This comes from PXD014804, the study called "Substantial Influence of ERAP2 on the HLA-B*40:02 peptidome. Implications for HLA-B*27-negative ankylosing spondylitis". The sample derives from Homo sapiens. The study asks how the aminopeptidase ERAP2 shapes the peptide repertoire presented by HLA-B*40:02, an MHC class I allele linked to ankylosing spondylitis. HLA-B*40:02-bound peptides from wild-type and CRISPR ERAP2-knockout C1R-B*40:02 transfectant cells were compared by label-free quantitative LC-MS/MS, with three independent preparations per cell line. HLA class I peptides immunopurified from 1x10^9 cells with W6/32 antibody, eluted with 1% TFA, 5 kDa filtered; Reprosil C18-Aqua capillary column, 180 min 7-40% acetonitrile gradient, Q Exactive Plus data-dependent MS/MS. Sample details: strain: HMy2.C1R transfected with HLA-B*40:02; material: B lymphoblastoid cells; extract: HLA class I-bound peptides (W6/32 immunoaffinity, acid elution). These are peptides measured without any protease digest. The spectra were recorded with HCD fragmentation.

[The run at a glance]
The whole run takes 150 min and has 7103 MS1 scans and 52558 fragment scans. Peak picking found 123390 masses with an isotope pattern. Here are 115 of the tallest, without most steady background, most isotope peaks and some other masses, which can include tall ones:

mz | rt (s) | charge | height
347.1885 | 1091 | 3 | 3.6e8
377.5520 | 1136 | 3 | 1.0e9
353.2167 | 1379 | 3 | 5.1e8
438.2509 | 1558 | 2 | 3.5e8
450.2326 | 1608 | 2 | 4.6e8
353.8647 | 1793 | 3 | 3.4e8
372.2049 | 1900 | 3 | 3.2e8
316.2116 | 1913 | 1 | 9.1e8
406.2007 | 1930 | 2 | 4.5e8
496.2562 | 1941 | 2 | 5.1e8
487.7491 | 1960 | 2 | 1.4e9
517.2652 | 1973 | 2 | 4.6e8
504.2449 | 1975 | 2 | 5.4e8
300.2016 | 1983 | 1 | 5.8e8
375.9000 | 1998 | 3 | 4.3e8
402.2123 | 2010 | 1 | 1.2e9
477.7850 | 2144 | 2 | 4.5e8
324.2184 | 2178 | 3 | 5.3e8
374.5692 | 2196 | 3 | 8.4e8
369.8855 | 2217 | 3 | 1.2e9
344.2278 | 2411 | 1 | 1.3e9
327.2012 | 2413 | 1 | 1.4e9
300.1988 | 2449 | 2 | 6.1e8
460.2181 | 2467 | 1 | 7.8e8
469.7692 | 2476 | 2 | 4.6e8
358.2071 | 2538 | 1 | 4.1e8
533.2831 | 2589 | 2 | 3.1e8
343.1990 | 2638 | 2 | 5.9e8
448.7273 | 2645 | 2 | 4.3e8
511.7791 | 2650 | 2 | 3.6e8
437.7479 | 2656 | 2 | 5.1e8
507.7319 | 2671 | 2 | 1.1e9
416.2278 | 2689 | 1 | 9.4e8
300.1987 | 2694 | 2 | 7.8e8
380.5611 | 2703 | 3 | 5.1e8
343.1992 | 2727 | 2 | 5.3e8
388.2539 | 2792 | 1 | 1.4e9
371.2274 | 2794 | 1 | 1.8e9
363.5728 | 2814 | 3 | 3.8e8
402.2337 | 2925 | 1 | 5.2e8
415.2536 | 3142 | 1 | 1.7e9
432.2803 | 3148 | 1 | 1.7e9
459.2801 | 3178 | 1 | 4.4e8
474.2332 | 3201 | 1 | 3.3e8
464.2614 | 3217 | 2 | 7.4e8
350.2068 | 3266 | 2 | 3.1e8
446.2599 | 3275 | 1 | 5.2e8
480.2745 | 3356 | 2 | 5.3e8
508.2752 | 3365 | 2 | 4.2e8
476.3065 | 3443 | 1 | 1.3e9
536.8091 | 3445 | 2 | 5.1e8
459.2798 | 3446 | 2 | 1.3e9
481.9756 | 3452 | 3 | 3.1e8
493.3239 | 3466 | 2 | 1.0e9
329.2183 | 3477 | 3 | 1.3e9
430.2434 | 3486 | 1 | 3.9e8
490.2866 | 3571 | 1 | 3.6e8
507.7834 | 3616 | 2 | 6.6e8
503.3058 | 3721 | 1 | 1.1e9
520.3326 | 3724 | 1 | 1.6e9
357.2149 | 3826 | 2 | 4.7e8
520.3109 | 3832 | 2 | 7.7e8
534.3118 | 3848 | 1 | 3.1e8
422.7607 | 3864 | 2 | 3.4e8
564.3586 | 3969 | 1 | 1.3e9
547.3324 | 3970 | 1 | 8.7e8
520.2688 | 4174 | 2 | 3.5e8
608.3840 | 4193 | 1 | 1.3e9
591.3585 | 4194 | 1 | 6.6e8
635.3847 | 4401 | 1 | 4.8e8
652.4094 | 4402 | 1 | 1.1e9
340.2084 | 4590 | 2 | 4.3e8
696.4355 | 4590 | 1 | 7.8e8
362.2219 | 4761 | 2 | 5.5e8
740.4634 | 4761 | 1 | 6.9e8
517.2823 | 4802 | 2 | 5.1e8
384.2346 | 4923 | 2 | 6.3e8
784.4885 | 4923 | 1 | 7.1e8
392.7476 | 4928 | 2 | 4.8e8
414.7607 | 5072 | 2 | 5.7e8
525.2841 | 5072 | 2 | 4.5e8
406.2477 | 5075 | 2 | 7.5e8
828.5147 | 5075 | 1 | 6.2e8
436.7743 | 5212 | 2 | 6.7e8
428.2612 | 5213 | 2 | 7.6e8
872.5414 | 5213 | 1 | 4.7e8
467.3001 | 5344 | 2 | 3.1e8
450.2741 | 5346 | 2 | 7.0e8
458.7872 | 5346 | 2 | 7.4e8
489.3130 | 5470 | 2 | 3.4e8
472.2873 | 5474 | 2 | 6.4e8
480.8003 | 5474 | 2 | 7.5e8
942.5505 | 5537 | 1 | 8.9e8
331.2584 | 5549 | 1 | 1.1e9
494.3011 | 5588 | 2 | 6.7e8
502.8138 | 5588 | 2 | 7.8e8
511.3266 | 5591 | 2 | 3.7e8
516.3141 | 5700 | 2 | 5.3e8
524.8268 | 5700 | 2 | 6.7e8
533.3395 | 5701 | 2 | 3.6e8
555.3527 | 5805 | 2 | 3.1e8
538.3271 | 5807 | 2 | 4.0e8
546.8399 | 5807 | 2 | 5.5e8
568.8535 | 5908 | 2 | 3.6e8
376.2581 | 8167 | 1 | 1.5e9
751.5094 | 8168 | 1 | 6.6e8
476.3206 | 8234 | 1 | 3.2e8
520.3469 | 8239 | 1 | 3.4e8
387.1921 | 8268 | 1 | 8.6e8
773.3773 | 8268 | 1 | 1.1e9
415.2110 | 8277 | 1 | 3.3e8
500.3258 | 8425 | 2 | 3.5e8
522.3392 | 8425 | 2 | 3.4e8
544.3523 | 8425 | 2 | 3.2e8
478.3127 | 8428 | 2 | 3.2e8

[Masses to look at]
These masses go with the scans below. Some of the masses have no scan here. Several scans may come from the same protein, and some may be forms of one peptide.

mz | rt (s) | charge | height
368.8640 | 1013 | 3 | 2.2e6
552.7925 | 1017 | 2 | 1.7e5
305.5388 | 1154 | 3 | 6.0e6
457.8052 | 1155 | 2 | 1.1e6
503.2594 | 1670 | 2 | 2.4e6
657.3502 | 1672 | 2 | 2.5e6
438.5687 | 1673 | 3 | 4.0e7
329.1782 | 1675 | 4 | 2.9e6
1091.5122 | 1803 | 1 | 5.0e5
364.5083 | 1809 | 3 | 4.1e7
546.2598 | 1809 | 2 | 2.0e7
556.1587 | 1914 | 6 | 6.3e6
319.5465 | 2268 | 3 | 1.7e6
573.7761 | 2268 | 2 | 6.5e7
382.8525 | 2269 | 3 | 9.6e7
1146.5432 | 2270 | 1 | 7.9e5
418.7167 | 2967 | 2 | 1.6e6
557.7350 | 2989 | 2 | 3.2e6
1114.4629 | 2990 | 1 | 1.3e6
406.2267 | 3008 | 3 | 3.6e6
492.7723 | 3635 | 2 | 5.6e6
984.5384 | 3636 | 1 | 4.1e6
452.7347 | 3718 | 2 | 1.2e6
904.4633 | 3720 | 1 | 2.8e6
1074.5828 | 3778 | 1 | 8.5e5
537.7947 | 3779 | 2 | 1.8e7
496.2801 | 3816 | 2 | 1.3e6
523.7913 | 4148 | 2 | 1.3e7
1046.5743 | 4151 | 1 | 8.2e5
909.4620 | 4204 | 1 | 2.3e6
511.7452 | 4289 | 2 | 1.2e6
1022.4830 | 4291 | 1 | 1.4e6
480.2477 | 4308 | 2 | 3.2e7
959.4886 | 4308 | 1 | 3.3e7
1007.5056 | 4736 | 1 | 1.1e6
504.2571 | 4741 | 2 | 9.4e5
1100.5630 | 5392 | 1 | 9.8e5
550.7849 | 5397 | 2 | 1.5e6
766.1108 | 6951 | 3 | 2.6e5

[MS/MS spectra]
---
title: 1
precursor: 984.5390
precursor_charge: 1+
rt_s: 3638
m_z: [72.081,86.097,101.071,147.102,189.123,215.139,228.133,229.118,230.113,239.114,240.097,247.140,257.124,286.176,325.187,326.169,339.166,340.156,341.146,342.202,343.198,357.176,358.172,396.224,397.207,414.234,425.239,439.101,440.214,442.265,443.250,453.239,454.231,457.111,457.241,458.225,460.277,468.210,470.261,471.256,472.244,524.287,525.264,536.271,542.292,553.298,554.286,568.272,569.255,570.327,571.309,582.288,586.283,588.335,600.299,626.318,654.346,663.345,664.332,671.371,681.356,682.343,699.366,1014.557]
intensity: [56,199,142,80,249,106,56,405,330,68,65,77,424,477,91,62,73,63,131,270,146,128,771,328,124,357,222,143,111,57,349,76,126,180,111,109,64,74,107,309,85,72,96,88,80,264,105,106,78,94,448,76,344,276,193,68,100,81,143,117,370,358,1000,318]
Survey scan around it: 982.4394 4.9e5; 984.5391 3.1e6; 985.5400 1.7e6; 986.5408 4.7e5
Plausible peptides: {"VEITQQPGL": "99%"}
Protein: Condensin-2 complex subunit H2 (NCAPH2, Q6IBW4)
Peaks accounted for: y2 189.123, y3 286.176, y4 414.234, y5 542.292, b2 229.118, b3 342.202, b4 443.250, b5 571.309, b6 699.366, y4-H2O 396.224, y4-NH3 397.207, y5-NH3 525.264, y6-NH3 626.318, b4-H2O 425.239, b5-H2O 553.298, b5-NH3 554.286, b6-H2O 681.356, b6-NH3 682.343, a6 671.371, internal IT 215.139, internal TQ 230.113, internal QQ 257.124, internal ITQ-H2O 325.187, internal ITQ 343.198, internal TQQ 358.172, internal ITQQ 471.256, imm. V 72.081, imm. L/I 86.097, imm. Q 101.071

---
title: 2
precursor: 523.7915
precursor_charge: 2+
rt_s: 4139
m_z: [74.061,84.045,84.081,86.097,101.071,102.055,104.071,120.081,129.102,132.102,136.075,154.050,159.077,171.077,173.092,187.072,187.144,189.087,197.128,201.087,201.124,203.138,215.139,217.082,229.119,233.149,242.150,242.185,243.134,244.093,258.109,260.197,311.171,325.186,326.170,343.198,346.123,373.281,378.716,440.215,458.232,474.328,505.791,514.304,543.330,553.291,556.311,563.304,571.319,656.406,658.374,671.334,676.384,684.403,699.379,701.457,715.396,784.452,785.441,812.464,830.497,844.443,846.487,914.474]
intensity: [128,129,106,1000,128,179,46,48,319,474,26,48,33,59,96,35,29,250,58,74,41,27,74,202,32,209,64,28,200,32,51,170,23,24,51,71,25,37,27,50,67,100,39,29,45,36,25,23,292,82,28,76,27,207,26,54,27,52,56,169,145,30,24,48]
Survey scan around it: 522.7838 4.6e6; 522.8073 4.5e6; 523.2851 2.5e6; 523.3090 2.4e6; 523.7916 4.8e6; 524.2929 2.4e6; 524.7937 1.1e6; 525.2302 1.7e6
Plausible peptides: {"SEENITIKL": "99%"}
Protein: DNA mismatch repair protein Msh2 (MSH2, P43246)
Peaks accounted for: y1 132.102, y2 260.197, y3 373.281, y4 474.328, y6 701.457, y7 830.497, b2 217.082, b3 346.123, y2-H2O 242.185, a2 189.087, imm. T 74.061, imm. E-H2O 84.045, imm. K-NH3 84.081, imm. L/I 86.097, imm. E 102.055

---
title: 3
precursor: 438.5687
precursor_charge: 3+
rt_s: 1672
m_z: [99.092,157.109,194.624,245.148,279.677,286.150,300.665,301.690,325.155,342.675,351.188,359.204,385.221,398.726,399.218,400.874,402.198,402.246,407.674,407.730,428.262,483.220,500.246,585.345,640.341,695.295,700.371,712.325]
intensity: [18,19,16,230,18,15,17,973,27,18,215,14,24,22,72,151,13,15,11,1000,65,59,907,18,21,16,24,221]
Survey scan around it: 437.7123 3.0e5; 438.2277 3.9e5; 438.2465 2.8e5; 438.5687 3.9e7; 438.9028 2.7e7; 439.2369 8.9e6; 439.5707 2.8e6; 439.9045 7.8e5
Plausible peptides: {"REVDPDGRRTL": "99%"}
Protein: Dynamin-1-like protein (DNM1L, O00429)
Peaks accounted for: y5²⁺ 301.690, y6²⁺ 359.204, y7²⁺ 407.730, b2 286.150, b3 385.221, b4 500.246, b6 712.325, y5-NH3 585.345, y6-NH3 700.371, y7-H2O²⁺ 398.726, y7-NH3²⁺ 399.218, b4-NH3 483.220, b6-NH3 695.295

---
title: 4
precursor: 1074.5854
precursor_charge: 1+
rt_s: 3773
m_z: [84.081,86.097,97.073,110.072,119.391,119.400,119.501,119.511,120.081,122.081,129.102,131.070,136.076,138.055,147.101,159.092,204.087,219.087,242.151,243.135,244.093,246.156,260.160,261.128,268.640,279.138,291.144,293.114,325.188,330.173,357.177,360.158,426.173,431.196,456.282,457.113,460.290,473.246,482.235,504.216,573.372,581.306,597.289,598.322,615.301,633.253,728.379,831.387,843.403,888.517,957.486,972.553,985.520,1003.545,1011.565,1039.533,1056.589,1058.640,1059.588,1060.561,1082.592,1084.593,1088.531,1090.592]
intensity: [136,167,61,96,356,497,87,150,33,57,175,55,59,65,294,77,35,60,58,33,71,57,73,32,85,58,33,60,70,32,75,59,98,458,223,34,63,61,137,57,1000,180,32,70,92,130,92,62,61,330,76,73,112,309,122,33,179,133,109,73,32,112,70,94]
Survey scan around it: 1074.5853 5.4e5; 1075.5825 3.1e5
Plausible peptides: {"GESIDIITRA": "90%"}
Protein: DNA damage-binding protein 1 (DDB1, Q16531)
Peaks accounted for: y2 246.156, y4 460.290, y5 573.372, y8 888.517, b6 615.301, b7 728.379, b9 985.520, b6-H2O 597.289, prec-H2O 1056.589, imm. L/I 86.097

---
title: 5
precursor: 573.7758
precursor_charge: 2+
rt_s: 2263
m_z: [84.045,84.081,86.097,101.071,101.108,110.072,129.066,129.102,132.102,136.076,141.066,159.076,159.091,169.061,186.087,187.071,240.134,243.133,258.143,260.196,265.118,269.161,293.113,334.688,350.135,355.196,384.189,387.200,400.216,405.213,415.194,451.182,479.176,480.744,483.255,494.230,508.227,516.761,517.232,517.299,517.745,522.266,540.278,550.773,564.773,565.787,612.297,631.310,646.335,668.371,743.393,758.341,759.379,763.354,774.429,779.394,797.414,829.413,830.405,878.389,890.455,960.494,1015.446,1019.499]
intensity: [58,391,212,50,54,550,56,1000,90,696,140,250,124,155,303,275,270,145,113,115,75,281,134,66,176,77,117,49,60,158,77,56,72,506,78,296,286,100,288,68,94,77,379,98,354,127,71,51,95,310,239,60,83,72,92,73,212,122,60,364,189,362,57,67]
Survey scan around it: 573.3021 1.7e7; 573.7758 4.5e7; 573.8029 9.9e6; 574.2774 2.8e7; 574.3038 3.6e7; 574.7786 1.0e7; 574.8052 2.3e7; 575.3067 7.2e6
Plausible peptides: {"GEYEKGVDHL": "99%"}
Protein: Mitochondrial import receptor subunit TOM20 homolog (TOMM20, Q15388)
Peaks accounted for: y1 132.102, y2 269.161, y3 384.189, y4 483.255, y5 540.278, y6 668.371, y6²⁺ 334.688, y7 797.414, y8²⁺ 480.744, b2 187.071, b3 350.135, b4 479.176, b7 763.354, b8 878.389, b9 1015.446, b9²⁺ 508.227, y5-H2O 522.266, b2-H2O 169.061, a2 159.076, a4 451.182, prec-H2O²⁺ 564.773, internal EY-CO 265.118, internal EY 293.113, internal KGVD 400.216, imm. E-H2O 84.045, imm. K-NH3 84.081, imm. L/I 86.097, imm. K 101.108, imm. H 110.072, imm. Y 136.076
Further peaks fit a co-eluting peptide: KEFPEKQEL/2 at m/z 574.30, with b2 258.143, b3 405.213, y4 517.299, b5 631.310, y5 646.335, y6 743.393, y7 890.455, y8 1019.499

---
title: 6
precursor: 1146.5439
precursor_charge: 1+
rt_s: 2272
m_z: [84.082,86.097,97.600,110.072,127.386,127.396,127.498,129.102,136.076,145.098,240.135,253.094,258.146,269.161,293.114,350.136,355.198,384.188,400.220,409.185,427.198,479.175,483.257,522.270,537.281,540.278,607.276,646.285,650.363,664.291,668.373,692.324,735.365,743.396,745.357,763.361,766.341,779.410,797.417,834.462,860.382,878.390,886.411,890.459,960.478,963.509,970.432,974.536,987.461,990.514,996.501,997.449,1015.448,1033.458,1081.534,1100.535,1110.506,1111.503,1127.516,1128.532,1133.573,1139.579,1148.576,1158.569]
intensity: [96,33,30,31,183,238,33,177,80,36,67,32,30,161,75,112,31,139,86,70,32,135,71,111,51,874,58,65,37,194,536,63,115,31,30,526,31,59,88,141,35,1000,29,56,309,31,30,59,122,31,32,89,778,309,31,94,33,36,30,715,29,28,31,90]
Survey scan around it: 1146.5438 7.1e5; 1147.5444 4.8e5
The same neutral mass as scan 5, at another charge and at about the same time. Recurring here: scan 5's b8, b9, y2, y3, y4, y5, y6 and y7.
Plausible peptides: {"GEYEKGVDHL": "99%"}
Protein: Mitochondrial import receptor subunit TOM20 homolog (TOMM20, Q15388)
Peaks accounted for: y2 269.161, y3 384.188, y4 483.257, y5 540.278, y6 668.373, y7 797.417, y8 960.478, b3 350.136, b4 479.175, b5 607.276, b6 664.291, b7 763.361, b8 878.390, b9 1015.448, y5-H2O 522.270, y6-H2O 650.363, y7-H2O 779.410, b6-H2O 646.285, b7-H2O 745.357, b8-H2O 860.382, a7 735.365, prec-H2O 1128.532, internal EK-H2O 240.135, internal DH 253.094, internal EK 258.146, internal EY 293.114, internal KGVD 400.220, internal GVDH 409.185, imm. K-NH3 84.082, imm. L/I 86.097, imm. H 110.072, imm. Y 136.076

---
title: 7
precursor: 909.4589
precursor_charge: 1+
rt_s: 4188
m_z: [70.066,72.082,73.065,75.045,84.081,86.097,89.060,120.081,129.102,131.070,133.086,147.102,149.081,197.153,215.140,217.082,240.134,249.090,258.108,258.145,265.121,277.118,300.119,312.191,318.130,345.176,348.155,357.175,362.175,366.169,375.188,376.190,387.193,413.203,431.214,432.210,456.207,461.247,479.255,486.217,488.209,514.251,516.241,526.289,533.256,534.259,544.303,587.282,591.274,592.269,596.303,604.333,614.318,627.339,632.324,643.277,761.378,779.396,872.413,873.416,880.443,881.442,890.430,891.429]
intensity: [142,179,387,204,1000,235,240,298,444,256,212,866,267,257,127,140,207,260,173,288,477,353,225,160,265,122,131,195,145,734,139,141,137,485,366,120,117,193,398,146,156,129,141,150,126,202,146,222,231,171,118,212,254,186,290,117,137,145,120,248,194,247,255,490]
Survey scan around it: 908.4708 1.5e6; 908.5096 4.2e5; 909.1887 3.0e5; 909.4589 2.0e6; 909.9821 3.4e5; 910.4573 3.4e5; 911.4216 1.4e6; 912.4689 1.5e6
Plausible peptides: {"SETILTM[Oxidation]V": "99%"}
Protein: CCR4-NOT transcription complex subunit 1 (CNOT1, A5YKK6)
Peaks accounted for: y2 265.121, y3 366.169, y4 479.255, b2 217.082, b3 318.130, b4 431.214, b5 544.303, y4-H2O 461.247, b4-H2O 413.203, b5-H2O 526.289, b6-H2O 627.339, internal LTM[Oxidation] 362.175, imm. V 72.082, imm. L/I 86.097

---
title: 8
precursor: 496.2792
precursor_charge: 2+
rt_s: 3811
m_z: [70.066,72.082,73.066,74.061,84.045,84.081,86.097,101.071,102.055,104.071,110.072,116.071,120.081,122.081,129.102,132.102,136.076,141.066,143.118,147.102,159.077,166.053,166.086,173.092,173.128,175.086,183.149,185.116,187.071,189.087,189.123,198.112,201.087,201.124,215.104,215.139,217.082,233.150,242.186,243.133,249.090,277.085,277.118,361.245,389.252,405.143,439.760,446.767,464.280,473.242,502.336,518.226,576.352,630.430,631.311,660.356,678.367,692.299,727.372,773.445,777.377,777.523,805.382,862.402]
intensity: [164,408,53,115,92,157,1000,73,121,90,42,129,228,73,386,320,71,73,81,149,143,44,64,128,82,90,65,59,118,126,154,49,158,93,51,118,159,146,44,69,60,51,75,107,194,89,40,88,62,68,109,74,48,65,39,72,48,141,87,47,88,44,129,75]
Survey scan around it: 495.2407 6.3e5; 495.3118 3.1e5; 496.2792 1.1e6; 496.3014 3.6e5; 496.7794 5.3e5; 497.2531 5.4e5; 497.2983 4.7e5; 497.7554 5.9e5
Plausible peptides: {"M[Oxidation]EQLLKTL": "99%"}
Protein: Nucleoporin NUP188 (NUP188, Q5SRE5)
Peaks accounted for: y1 132.102, y2 233.150, y3 361.245, b2 277.085, b3 405.143, b4 518.226, b5 631.311, y2-H2O 215.139, a2 249.090, prec-CH4SO²⁺ 464.280, imm. T 74.061, imm. E-H2O 84.045, imm. K-NH3 84.081, imm. L/I 86.097, imm. Q 101.071, imm. E 102.055

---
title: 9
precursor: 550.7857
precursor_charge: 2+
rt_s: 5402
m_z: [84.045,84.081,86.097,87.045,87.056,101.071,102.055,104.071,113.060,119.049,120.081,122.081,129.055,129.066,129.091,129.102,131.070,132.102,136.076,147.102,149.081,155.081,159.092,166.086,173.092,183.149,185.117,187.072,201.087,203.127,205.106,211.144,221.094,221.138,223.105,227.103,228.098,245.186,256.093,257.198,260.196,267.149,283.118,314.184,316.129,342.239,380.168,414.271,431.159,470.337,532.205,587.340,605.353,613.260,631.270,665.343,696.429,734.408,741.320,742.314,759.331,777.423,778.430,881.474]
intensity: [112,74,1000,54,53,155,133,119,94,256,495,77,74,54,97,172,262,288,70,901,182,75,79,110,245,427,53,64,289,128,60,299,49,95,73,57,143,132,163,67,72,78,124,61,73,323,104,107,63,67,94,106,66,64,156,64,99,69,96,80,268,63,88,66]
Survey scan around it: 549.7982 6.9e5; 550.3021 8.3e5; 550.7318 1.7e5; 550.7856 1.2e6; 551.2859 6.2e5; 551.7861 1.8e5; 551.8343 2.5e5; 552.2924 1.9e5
Plausible peptides: {"WEDTVQPLL": "99%"}
Protein: Condensin-2 complex subunit H2 (NCAPH2, Q6IBW4)
Peaks accounted for: y1 132.102, y2 245.186, y3 342.239, b2 316.129, b3 431.159, b4 532.205, b5 631.270, b6 759.331, b5-H2O 613.260, b6-H2O 741.320, imm. E-H2O 84.045, imm. L/I 86.097, imm. Q 101.071, imm. E 102.055, imm. W 159.092

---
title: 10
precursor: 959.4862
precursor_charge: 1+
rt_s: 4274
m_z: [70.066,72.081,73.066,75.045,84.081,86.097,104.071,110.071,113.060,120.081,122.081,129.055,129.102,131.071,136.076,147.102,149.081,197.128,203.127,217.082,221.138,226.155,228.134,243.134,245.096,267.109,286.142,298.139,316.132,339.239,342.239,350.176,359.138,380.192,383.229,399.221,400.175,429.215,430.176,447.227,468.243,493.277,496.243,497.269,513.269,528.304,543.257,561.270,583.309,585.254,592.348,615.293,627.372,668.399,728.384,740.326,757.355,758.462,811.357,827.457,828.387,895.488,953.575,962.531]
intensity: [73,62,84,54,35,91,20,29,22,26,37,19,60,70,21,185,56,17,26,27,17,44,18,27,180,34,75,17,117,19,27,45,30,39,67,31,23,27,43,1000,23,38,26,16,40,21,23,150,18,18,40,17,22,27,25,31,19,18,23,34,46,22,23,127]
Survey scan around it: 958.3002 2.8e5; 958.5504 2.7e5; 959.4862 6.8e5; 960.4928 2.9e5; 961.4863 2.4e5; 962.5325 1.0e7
Plausible peptides: {"ADVINPM[Oxidation]AL": "99%"}
Protein: U4/U6.U5 tri-snRNP-associated protein 1 (SART1, O43290)
Peaks accounted for: y3 350.176, y4 447.227, y5 561.270, b3 286.142, b4 399.221, b5 513.269, b7 757.355, b8 828.387, y4-CH4SO 383.229, y4-H2O 429.215, y5-CH4SO 497.269, b5-NH3 496.243, b7-NH3 740.326, b8-NH3 811.357, prec-CH4SO 895.488, internal IN 228.134, internal PM[Oxidation] 245.096, internal PM[Oxidation]A 316.132, internal NPM[Oxidation] 359.138, internal NPM[Oxidation]A 430.176, imm. P 70.066, imm. V 72.081, imm. L/I 86.097

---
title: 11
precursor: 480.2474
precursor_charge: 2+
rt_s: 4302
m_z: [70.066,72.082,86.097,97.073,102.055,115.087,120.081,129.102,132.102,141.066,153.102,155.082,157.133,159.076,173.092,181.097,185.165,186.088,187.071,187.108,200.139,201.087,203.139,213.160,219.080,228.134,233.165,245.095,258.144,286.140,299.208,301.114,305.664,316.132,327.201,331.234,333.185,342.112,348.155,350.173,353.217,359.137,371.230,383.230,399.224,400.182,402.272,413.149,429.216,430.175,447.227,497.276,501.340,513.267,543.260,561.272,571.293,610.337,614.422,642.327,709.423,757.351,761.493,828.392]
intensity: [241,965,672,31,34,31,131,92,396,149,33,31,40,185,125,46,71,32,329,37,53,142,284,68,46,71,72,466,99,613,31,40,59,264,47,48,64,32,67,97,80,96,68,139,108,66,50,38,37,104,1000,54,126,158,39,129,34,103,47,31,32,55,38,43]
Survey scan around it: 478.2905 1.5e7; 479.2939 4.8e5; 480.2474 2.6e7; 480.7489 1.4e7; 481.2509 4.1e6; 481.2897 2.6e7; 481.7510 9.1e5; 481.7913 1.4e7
Same neutral mass as scan 10, at another charge and at about the same time. Shared peaks include scan 10's b3, b4, b5, b7, b8, y3, y4 and y5.
Plausible peptides: {"ADVINPM[Oxidation]AL": "99%"}
Protein: U4/U6.U5 tri-snRNP-associated protein 1 (SART1, O43290)
Peaks accounted for: y1 132.102, y2 203.139, y3 350.173, y4 447.227, y5 561.272, b2 187.071, b3 286.140, b4 399.224, b5 513.267, b7 757.351, b8 828.392, y4-CH4SO 383.230, y4-H2O 429.216, y7-CH4SO 709.423, a2 159.076, a3 258.144, a4 371.230, internal VI-CO 185.165, internal IN-CO 200.139, internal VI 213.160, internal M[Oxidation]A 219.080, internal IN 228.134, internal PM[Oxidation] 245.095, internal PM[Oxidation]A 316.132, internal VIN 327.201, internal NPM[Oxidation] 359.137, internal NPM[Oxidation]A 430.175, imm. P 70.066, imm. V 72.082, imm. L/I 86.097

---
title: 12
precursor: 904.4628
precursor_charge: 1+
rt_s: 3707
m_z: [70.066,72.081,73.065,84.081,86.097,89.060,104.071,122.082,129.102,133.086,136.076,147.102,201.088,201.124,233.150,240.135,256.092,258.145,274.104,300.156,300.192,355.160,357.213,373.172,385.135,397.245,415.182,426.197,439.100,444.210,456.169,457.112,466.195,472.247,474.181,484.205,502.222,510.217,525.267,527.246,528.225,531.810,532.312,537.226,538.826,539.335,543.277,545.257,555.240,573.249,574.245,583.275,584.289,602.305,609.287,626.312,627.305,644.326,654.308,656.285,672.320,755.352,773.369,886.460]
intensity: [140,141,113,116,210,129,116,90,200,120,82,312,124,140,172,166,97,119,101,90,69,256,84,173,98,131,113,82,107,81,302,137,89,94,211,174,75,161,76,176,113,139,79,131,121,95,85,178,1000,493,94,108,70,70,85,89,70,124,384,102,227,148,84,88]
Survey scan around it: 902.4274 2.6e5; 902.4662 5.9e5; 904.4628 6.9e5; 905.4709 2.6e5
Plausible peptides: {"AEDGTVVTI": "95%"}
Protein: Kelch domain-containing protein 4 (KLHDC4, Q8TBB5)
Peaks accounted for: y2 233.150, b2 201.088, b5 474.181, b6 573.249, b7 672.320, b8 773.369, b5-H2O 456.169, b6-H2O 555.240, b7-H2O 654.308, b8-H2O 755.352, a6 545.257, a7 644.326, prec-H2O 886.460, internal GTV-H2O 240.135, internal DGT-H2O 256.092, internal GTV 258.145, internal DGT 274.104, internal TVV 300.192, internal GTVV 357.213, internal DGTV 373.172, imm. V 72.081, imm. L/I 86.097

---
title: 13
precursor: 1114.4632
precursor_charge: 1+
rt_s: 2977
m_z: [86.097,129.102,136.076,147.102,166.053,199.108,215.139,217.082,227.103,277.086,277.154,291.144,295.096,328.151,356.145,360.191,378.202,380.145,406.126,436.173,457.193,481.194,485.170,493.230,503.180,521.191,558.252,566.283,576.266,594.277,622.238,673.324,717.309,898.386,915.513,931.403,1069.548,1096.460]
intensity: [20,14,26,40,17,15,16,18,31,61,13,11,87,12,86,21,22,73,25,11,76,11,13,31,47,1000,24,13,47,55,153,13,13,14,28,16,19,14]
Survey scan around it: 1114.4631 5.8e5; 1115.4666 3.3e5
Plausible peptides: {"SEYLTPEEM[Oxidation]": "99%"}
Protein: U4/U6.U5 tri-snRNP-associated protein 1 (SART1, O43290)
Peaks accounted for: y1 166.053, y2 295.096, y4 521.191, y5 622.238, y7 898.386, b2 217.082, b3 380.145, b4 493.230, b5 594.277, y2-H2O 277.086, y3-H2O 406.126, y4-CH4SO 457.193, y4-H2O 503.180, y6-H2O 717.309, b5-H2O 576.266, b6-H2O 673.324, b8-H2O 931.403, a5 566.283, internal TP 199.108, internal LT 215.139, internal PE 227.103, internal YL 277.154, internal TPE 328.151, internal PEE 356.145, internal YLT-H2O 360.191, internal YLT 378.202, imm. L/I 86.097, imm. Y 136.076

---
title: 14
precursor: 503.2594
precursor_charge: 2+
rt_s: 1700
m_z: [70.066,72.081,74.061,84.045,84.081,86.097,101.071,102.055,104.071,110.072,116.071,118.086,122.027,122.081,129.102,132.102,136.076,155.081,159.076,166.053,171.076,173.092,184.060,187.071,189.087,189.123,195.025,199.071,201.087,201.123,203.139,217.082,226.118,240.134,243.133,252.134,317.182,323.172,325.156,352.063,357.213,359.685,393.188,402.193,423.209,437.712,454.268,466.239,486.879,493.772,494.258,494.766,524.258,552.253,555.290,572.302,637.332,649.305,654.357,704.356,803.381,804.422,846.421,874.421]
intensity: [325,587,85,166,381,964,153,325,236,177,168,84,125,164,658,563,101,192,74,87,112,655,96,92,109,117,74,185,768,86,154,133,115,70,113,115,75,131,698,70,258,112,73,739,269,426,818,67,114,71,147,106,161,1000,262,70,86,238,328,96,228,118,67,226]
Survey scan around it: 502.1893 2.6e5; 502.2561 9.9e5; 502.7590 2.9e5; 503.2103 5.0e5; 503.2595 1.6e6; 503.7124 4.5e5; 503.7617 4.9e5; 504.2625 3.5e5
Plausible peptides: {"REHEPPGAL": "99%"}
Protein: Transforming growth factor beta activator LRRC33 (NRROS, Q86YC3)
Peaks accounted for: y1 132.102, y2 203.139, y4 357.213, y5 454.268, b3 423.209, b4 552.253, b5 649.305, b5²⁺ 325.156, b7 803.381, b7²⁺ 402.193, b8 874.421, b8²⁺ 437.712, b7-H2O²⁺ 393.188, a4 524.258, a8 846.421, prec-H2O²⁺ 494.258, internal PG 155.081, internal PGA 226.118, internal PPG 252.134, internal PPGA 323.172, imm. P 70.066, imm. E-H2O 84.045, imm. L/I 86.097, imm. E 102.055, imm. H 110.072

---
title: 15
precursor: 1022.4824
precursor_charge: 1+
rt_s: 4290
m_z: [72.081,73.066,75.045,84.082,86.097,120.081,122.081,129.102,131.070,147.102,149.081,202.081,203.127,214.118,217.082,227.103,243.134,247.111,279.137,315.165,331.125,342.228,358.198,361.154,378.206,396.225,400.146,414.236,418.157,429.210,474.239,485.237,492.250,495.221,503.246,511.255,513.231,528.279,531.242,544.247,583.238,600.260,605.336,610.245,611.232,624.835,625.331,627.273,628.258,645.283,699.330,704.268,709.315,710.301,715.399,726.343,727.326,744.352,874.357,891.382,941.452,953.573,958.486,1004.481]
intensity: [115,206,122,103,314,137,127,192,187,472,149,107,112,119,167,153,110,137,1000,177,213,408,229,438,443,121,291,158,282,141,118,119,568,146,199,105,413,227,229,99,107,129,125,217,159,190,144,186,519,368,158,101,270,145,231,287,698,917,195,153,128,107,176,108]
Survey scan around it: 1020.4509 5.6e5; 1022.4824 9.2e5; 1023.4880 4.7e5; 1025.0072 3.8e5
Plausible peptides: {"SENSLNVM[Oxidation]L": "99%"}
Protein: Histone chaperone ASF1A (ASF1A, Q9Y294)
Peaks accounted for: y2 279.137, y3 378.206, y4 492.250, y5 605.336, b2 217.082, b3 331.125, b4 418.157, b5 531.242, b6 645.283, b7 744.352, b8 891.382, y4-H2O 474.239, b4-H2O 400.146, b5-H2O 513.231, b6-H2O 627.273, b6-NH3 628.258, b7-H2O 726.343, b7-NH3 727.326, b8-NH3 874.357, a5 503.246, prec-CH4SO 958.486, prec-H2O 1004.481, internal NS 202.081, internal NV 214.118, internal VM[Oxidation] 247.111, internal NSL 315.165, internal NVM[Oxidation] 361.154, internal SLNV 414.236, internal NSLN 429.210, imm. V 72.081, imm. L/I 86.097

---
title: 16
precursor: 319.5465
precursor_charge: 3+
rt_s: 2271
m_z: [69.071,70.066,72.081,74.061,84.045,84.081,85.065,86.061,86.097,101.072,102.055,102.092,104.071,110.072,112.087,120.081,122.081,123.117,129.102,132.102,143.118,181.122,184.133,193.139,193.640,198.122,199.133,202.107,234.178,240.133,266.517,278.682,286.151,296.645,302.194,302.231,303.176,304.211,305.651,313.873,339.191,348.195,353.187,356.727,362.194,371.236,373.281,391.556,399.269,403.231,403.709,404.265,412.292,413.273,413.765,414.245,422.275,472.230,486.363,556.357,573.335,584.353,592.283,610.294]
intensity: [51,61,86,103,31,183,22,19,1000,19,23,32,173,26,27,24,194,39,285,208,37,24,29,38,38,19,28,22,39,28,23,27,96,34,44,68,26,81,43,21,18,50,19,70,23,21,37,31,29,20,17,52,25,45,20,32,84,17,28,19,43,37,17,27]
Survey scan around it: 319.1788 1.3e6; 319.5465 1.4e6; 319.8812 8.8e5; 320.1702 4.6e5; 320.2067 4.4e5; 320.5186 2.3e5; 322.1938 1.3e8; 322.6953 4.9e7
Plausible peptides: {"REKGIKLL": "95%", "SGLRGLKLL": "5%"}
The fragments do not clearly separate these candidates.
Protein: Spectrin alpha chain, non-erythrocytic 1 (SPTAN1, Q13813)
Peaks accounted for under the best match: y1 132.102, y3 373.281, y4 486.363, b2 286.151, b3 414.245, b5 584.353, b6²⁺ 356.727, b7²⁺ 413.273, b7-H2O²⁺ 404.265, a5 556.357, prec-NH3³⁺ 313.873, internal GIKL 412.292, imm. E-H2O 84.045, imm. K-NH3 84.081, imm. L/I 86.097, imm. E 102.055, imm. R-NH3 112.087

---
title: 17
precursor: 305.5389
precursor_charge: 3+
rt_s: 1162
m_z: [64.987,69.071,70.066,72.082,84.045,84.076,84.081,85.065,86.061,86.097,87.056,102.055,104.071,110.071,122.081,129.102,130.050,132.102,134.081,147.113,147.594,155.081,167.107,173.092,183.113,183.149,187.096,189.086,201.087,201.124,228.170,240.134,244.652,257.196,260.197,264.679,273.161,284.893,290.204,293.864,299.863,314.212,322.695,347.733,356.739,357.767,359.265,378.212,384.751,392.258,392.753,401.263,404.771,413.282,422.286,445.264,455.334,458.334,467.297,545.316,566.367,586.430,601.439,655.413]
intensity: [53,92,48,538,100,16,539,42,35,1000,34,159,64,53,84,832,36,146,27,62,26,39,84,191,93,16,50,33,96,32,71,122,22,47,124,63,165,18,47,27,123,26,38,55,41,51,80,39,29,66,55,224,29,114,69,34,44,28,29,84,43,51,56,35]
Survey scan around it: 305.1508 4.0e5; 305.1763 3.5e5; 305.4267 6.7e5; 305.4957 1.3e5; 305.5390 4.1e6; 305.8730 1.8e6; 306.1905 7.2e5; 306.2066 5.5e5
Plausible peptides: {"AEKKVVKI": "85%"}
Protein: SAP domain-containing ribonucleoprotein (SARNP, P82979)
Peaks accounted for: y1 132.102, y2 260.197, y3 359.265, y4 458.334, y5 586.430, y6²⁺ 357.767, y7²⁺ 422.286, b2 201.087, b6 655.413, b7²⁺ 392.258, y7-H2O²⁺ 413.282, a2 173.092, prec-NH3³⁺ 299.863, internal KV 228.170, internal KK 257.196, internal KKVV 455.334, imm. V 72.082, imm. E-H2O 84.045, imm. K-NH3 84.081, imm. L/I 86.097, imm. E 102.055

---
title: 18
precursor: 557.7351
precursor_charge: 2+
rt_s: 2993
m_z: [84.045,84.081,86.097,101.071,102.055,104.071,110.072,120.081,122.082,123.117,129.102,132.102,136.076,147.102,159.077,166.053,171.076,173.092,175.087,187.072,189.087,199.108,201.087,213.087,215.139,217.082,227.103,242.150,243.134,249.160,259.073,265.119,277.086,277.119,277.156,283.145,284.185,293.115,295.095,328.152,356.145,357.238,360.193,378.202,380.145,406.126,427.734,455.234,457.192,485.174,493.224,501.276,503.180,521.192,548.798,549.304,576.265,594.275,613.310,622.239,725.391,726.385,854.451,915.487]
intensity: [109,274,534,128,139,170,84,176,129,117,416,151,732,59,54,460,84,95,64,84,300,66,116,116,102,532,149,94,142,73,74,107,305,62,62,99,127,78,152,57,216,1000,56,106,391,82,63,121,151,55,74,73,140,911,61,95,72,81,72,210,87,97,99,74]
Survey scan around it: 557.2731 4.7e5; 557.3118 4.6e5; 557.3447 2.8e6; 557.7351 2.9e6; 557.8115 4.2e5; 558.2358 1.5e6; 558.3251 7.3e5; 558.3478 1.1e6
Same neutral mass as scan 13, in a different charge state and at about the same time. Shared peaks include that scan's b2, b3, b4, b5, y1, y2, y4 and y5.
Plausible peptides: {"SEYLTPEEM[Oxidation]": "99%"}
Protein: U4/U6.U5 tri-snRNP-associated protein 1 (SART1, O43290)
Peaks accounted for: y1 166.053, y2 295.095, y4 521.192, y5 622.239, b2 217.082, b3 380.145, b4 493.224, b5 594.275, y2-H2O 277.086, y3-H2O 406.126, y4-CH4SO 457.192, y4-H2O 503.180, b5-H2O 576.265, a2 189.087, internal TP 199.108, internal LT 215.139, internal PE 227.103, internal YL-CO 249.160, internal EY-CO 265.119, internal YL 277.156, internal EY 293.115, internal TPE 328.152, internal PEE 356.145, internal YLT-H2O 360.193, internal YLT 378.202, imm. E-H2O 84.045, imm. L/I 86.097, imm. E 102.055, imm. Y 136.076

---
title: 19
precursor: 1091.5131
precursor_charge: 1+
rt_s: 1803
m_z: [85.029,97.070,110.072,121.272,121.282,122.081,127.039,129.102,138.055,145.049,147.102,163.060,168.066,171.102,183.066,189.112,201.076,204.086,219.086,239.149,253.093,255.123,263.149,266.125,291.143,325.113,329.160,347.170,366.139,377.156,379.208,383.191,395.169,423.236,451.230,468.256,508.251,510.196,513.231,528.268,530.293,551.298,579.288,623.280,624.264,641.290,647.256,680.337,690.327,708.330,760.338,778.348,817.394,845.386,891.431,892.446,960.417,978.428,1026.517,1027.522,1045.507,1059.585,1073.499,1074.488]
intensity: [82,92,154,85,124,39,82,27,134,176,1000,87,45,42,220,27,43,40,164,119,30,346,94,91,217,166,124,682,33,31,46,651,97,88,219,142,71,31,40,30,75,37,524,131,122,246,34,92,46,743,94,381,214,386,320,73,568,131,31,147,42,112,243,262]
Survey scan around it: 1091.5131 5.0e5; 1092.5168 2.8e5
Plausible peptides: {"AELHQEHDL": "99%"}
Protein: CCR4-NOT transcription complex subunit 1 (CNOT1, A5YKK6)
Peaks accounted for: y4 513.231, y5 641.290, y6 778.348, y7 891.431, b4 451.230, b5 579.288, b6 708.330, b7 845.386, b8 960.417, y5-H2O 623.280, y5-NH3 624.264, y6-H2O 760.338, b6-H2O 690.327, a4 423.236, a6 680.337, a7 817.394, prec-H2O 1073.499, prec-NH3 1074.488, internal HD 253.093, internal HQ 266.125, internal HQE-H2O 377.156, internal LHQ 379.208, internal HQE 395.169, internal ELHQ 508.251, internal QEHD 510.196, imm. H 110.072

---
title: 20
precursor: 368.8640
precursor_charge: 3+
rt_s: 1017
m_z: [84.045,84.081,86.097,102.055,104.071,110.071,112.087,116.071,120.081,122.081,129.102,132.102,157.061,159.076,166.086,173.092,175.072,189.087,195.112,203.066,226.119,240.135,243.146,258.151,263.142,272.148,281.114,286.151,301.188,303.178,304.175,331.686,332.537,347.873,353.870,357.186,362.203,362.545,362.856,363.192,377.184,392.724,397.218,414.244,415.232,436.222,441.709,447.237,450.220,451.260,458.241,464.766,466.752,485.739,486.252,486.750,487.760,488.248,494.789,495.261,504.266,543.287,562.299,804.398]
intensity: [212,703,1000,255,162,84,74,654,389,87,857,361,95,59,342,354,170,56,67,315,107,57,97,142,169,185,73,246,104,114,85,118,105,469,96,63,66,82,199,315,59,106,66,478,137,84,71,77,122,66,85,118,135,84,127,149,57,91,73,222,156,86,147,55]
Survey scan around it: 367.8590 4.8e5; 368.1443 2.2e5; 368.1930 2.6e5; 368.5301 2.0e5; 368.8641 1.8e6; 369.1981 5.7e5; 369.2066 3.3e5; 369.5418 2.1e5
Plausible peptides: {"REKEFNKGP": "99%"}
Protein: DNA damage-binding protein 1 (DDB1, Q16531)
Peaks accounted for: y1 116.071, y2 173.092, y3 301.188, y4 415.232, y5 562.299, b2 286.151, b3 414.244, b4 543.287, b4²⁺ 272.148, b6 804.398, b7²⁺ 466.752, b8²⁺ 495.261, b3-NH3 397.218, b4-H2O²⁺ 263.142, b7-NH3²⁺ 458.241, b8-H2O²⁺ 486.252, b8-NH3²⁺ 486.750, prec-H2O³⁺ 362.856, prec-NH3³⁺ 363.192, internal FNKG 447.237, imm. E-H2O 84.045, imm. K-NH3 84.081, imm. E 102.055, imm. R-NH3 112.087, imm. F 120.081

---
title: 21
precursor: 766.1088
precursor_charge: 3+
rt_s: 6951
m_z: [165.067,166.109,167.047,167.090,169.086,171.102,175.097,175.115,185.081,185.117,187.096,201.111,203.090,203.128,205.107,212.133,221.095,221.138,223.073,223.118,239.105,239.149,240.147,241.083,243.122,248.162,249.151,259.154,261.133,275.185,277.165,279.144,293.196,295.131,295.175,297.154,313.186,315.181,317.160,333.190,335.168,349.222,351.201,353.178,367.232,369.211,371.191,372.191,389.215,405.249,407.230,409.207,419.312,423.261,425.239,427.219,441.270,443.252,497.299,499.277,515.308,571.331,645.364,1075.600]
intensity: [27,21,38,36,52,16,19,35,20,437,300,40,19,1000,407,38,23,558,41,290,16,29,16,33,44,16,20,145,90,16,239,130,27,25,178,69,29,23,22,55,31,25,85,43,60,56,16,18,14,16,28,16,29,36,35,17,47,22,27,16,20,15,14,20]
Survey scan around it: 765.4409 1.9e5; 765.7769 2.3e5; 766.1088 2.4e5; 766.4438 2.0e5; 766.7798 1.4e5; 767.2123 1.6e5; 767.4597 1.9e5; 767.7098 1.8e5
Plausible peptides: no reliable match

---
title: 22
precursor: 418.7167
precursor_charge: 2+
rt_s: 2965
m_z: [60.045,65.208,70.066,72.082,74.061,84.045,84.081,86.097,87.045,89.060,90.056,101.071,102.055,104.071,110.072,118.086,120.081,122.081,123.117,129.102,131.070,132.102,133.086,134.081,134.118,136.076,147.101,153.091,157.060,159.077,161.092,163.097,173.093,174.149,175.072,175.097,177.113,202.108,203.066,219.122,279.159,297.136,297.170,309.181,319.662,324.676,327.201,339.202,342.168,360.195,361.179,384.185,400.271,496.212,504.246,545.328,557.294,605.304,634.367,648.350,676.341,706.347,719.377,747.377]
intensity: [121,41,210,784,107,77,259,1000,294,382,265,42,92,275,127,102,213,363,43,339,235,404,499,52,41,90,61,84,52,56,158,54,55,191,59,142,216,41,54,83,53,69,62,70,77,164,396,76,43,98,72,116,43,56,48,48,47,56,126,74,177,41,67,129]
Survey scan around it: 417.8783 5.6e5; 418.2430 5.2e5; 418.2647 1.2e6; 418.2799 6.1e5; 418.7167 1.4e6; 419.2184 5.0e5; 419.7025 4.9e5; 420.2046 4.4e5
Plausible peptides: {"SDLRGFAA": "65%"}
Protein: CCR4-NOT transcription complex subunit 1 (CNOT1, A5YKK6), if the peptide is right
Peaks accounted for: y1 90.056, y2 161.092, y6 634.367, b2 203.066, b6 676.341, b7 747.377, a1 60.045, a2 175.072, a6 648.350, imm. L/I 86.097, imm. F 120.081

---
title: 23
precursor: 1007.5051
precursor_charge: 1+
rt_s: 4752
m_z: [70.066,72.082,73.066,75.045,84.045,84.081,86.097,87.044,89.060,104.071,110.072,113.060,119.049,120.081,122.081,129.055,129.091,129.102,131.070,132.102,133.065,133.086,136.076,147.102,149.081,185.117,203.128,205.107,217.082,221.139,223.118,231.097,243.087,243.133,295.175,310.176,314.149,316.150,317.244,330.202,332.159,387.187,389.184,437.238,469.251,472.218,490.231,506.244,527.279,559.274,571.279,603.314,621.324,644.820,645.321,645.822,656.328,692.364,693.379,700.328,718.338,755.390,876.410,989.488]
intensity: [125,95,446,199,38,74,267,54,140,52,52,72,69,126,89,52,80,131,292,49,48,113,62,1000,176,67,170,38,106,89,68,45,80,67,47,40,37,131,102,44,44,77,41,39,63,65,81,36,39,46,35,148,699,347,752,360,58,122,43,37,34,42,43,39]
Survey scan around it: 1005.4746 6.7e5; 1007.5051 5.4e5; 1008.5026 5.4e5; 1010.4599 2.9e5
Plausible peptides: {"SEVAPSFGTL": "99%"}
Protein: Nucleoporin NUP188 (NUP188, Q5SRE5)
Peaks accounted for: y1 132.102, y4 437.238, y6 621.324, y7 692.364, b2 217.082, b3 316.150, b4 387.187, b6 571.279, b7 718.338, b9 876.410, y6-H2O 603.314, b7-H2O 700.328, prec-H2O 989.488, internal PSF-H2O 314.149, internal PSF 332.159, internal PSFG 389.184, internal PSFGT 490.231, imm. P 70.066, imm. V 72.082, imm. E-H2O 84.045, imm. L/I 86.097, imm. F 120.081

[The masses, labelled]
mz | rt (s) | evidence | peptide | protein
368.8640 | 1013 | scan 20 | REKEFNKGP | DDB1
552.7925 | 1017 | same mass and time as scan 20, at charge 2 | REKEFNKGP | DDB1
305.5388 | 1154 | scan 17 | AEKKVVKI | SARNP
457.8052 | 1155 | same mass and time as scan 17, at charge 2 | AEKKVVKI | SARNP
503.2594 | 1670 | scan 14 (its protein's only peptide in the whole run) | REHEPPGAL | NRROS (rests on one peptide)
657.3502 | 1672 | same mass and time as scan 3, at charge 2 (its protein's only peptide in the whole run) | REVDPDGRRTL | DNM1L (rests on one peptide)
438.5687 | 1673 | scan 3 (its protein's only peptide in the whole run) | REVDPDGRRTL | DNM1L (rests on one peptide)
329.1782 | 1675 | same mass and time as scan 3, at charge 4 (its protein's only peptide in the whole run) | REVDPDGRRTL | DNM1L (rests on one peptide)
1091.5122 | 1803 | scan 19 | AELHQEHDL | CNOT1
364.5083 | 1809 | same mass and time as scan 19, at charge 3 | AELHQEHDL | CNOT1
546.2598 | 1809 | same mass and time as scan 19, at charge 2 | AELHQEHDL | CNOT1
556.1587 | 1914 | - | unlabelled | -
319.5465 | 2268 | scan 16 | REKGIKLL | SPTAN1
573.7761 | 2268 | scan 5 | GEYEKGVDHL | TOMM20
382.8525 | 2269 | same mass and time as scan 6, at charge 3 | GEYEKGVDHL | TOMM20
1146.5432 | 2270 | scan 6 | GEYEKGVDHL | TOMM20
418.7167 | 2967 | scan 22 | SDLRGFAA (uncertain) | CNOT1, if the peptide is right
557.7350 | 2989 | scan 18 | SEYLTPEEM[Oxidation] | SART1
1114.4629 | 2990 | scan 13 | SEYLTPEEM[Oxidation] | SART1
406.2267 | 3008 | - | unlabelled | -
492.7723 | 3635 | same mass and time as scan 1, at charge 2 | VEITQQPGL | NCAPH2
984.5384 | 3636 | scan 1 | VEITQQPGL | NCAPH2
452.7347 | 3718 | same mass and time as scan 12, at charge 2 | AEDGTVVTI | KLHDC4
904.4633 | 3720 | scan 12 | AEDGTVVTI | KLHDC4
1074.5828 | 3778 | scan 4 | GESIDIITRA | DDB1
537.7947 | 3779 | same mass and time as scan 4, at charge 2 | GESIDIITRA | DDB1
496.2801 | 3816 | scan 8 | M[Oxidation]EQLLKTL | NUP188
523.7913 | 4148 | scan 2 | SEENITIKL | MSH2
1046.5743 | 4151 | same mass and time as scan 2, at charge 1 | SEENITIKL | MSH2
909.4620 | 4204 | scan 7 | SETILTM[Oxidation]V | CNOT1
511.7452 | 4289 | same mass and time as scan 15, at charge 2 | SENSLNVM[Oxidation]L | ASF1A
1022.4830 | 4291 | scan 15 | SENSLNVM[Oxidation]L | ASF1A
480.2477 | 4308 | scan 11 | ADVINPM[Oxidation]AL | SART1
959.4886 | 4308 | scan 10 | ADVINPM[Oxidation]AL | SART1
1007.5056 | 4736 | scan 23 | SEVAPSFGTL | NUP188
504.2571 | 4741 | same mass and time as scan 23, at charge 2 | SEVAPSFGTL | NUP188
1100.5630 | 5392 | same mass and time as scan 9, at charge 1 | WEDTVQPLL | NCAPH2
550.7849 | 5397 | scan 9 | WEDTVQPLL | NCAPH2
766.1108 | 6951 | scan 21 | unlabelled | -

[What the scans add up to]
- Scans 1 and 9: 2 peptides of Condensin-2 complex subunit H2 (NCAPH2, Q6IBW4). These scans cover residues 498-506 and 565-573 of its 605 residues.
- Scans 4 and 20: 2 peptides of DNA damage-binding protein 1 (DDB1, Q16531). These scans cover residues 95-104 and 198-206 of its 1140 residues.
- Scans 7 and 19: 2 peptides of CCR4-NOT transcription complex subunit 1 (CNOT1, A5YKK6). These scans cover residues 667-674 and 1267-1275 of its 2376 residues. Scan 22 may belong here too.
- Scans 8 and 23: 2 peptides of Nucleoporin NUP188 (NUP188, Q5SRE5). These scans cover residues 1404-1411 and 1601-1610 of its 1749 residues.
- Scans 10, 11, 13 and 18: 2 peptides of U4/U6.U5 tri-snRNP-associated protein 1 (SART1, O43290). These scans cover residues 153-161 and 388-396 of its 800 residues.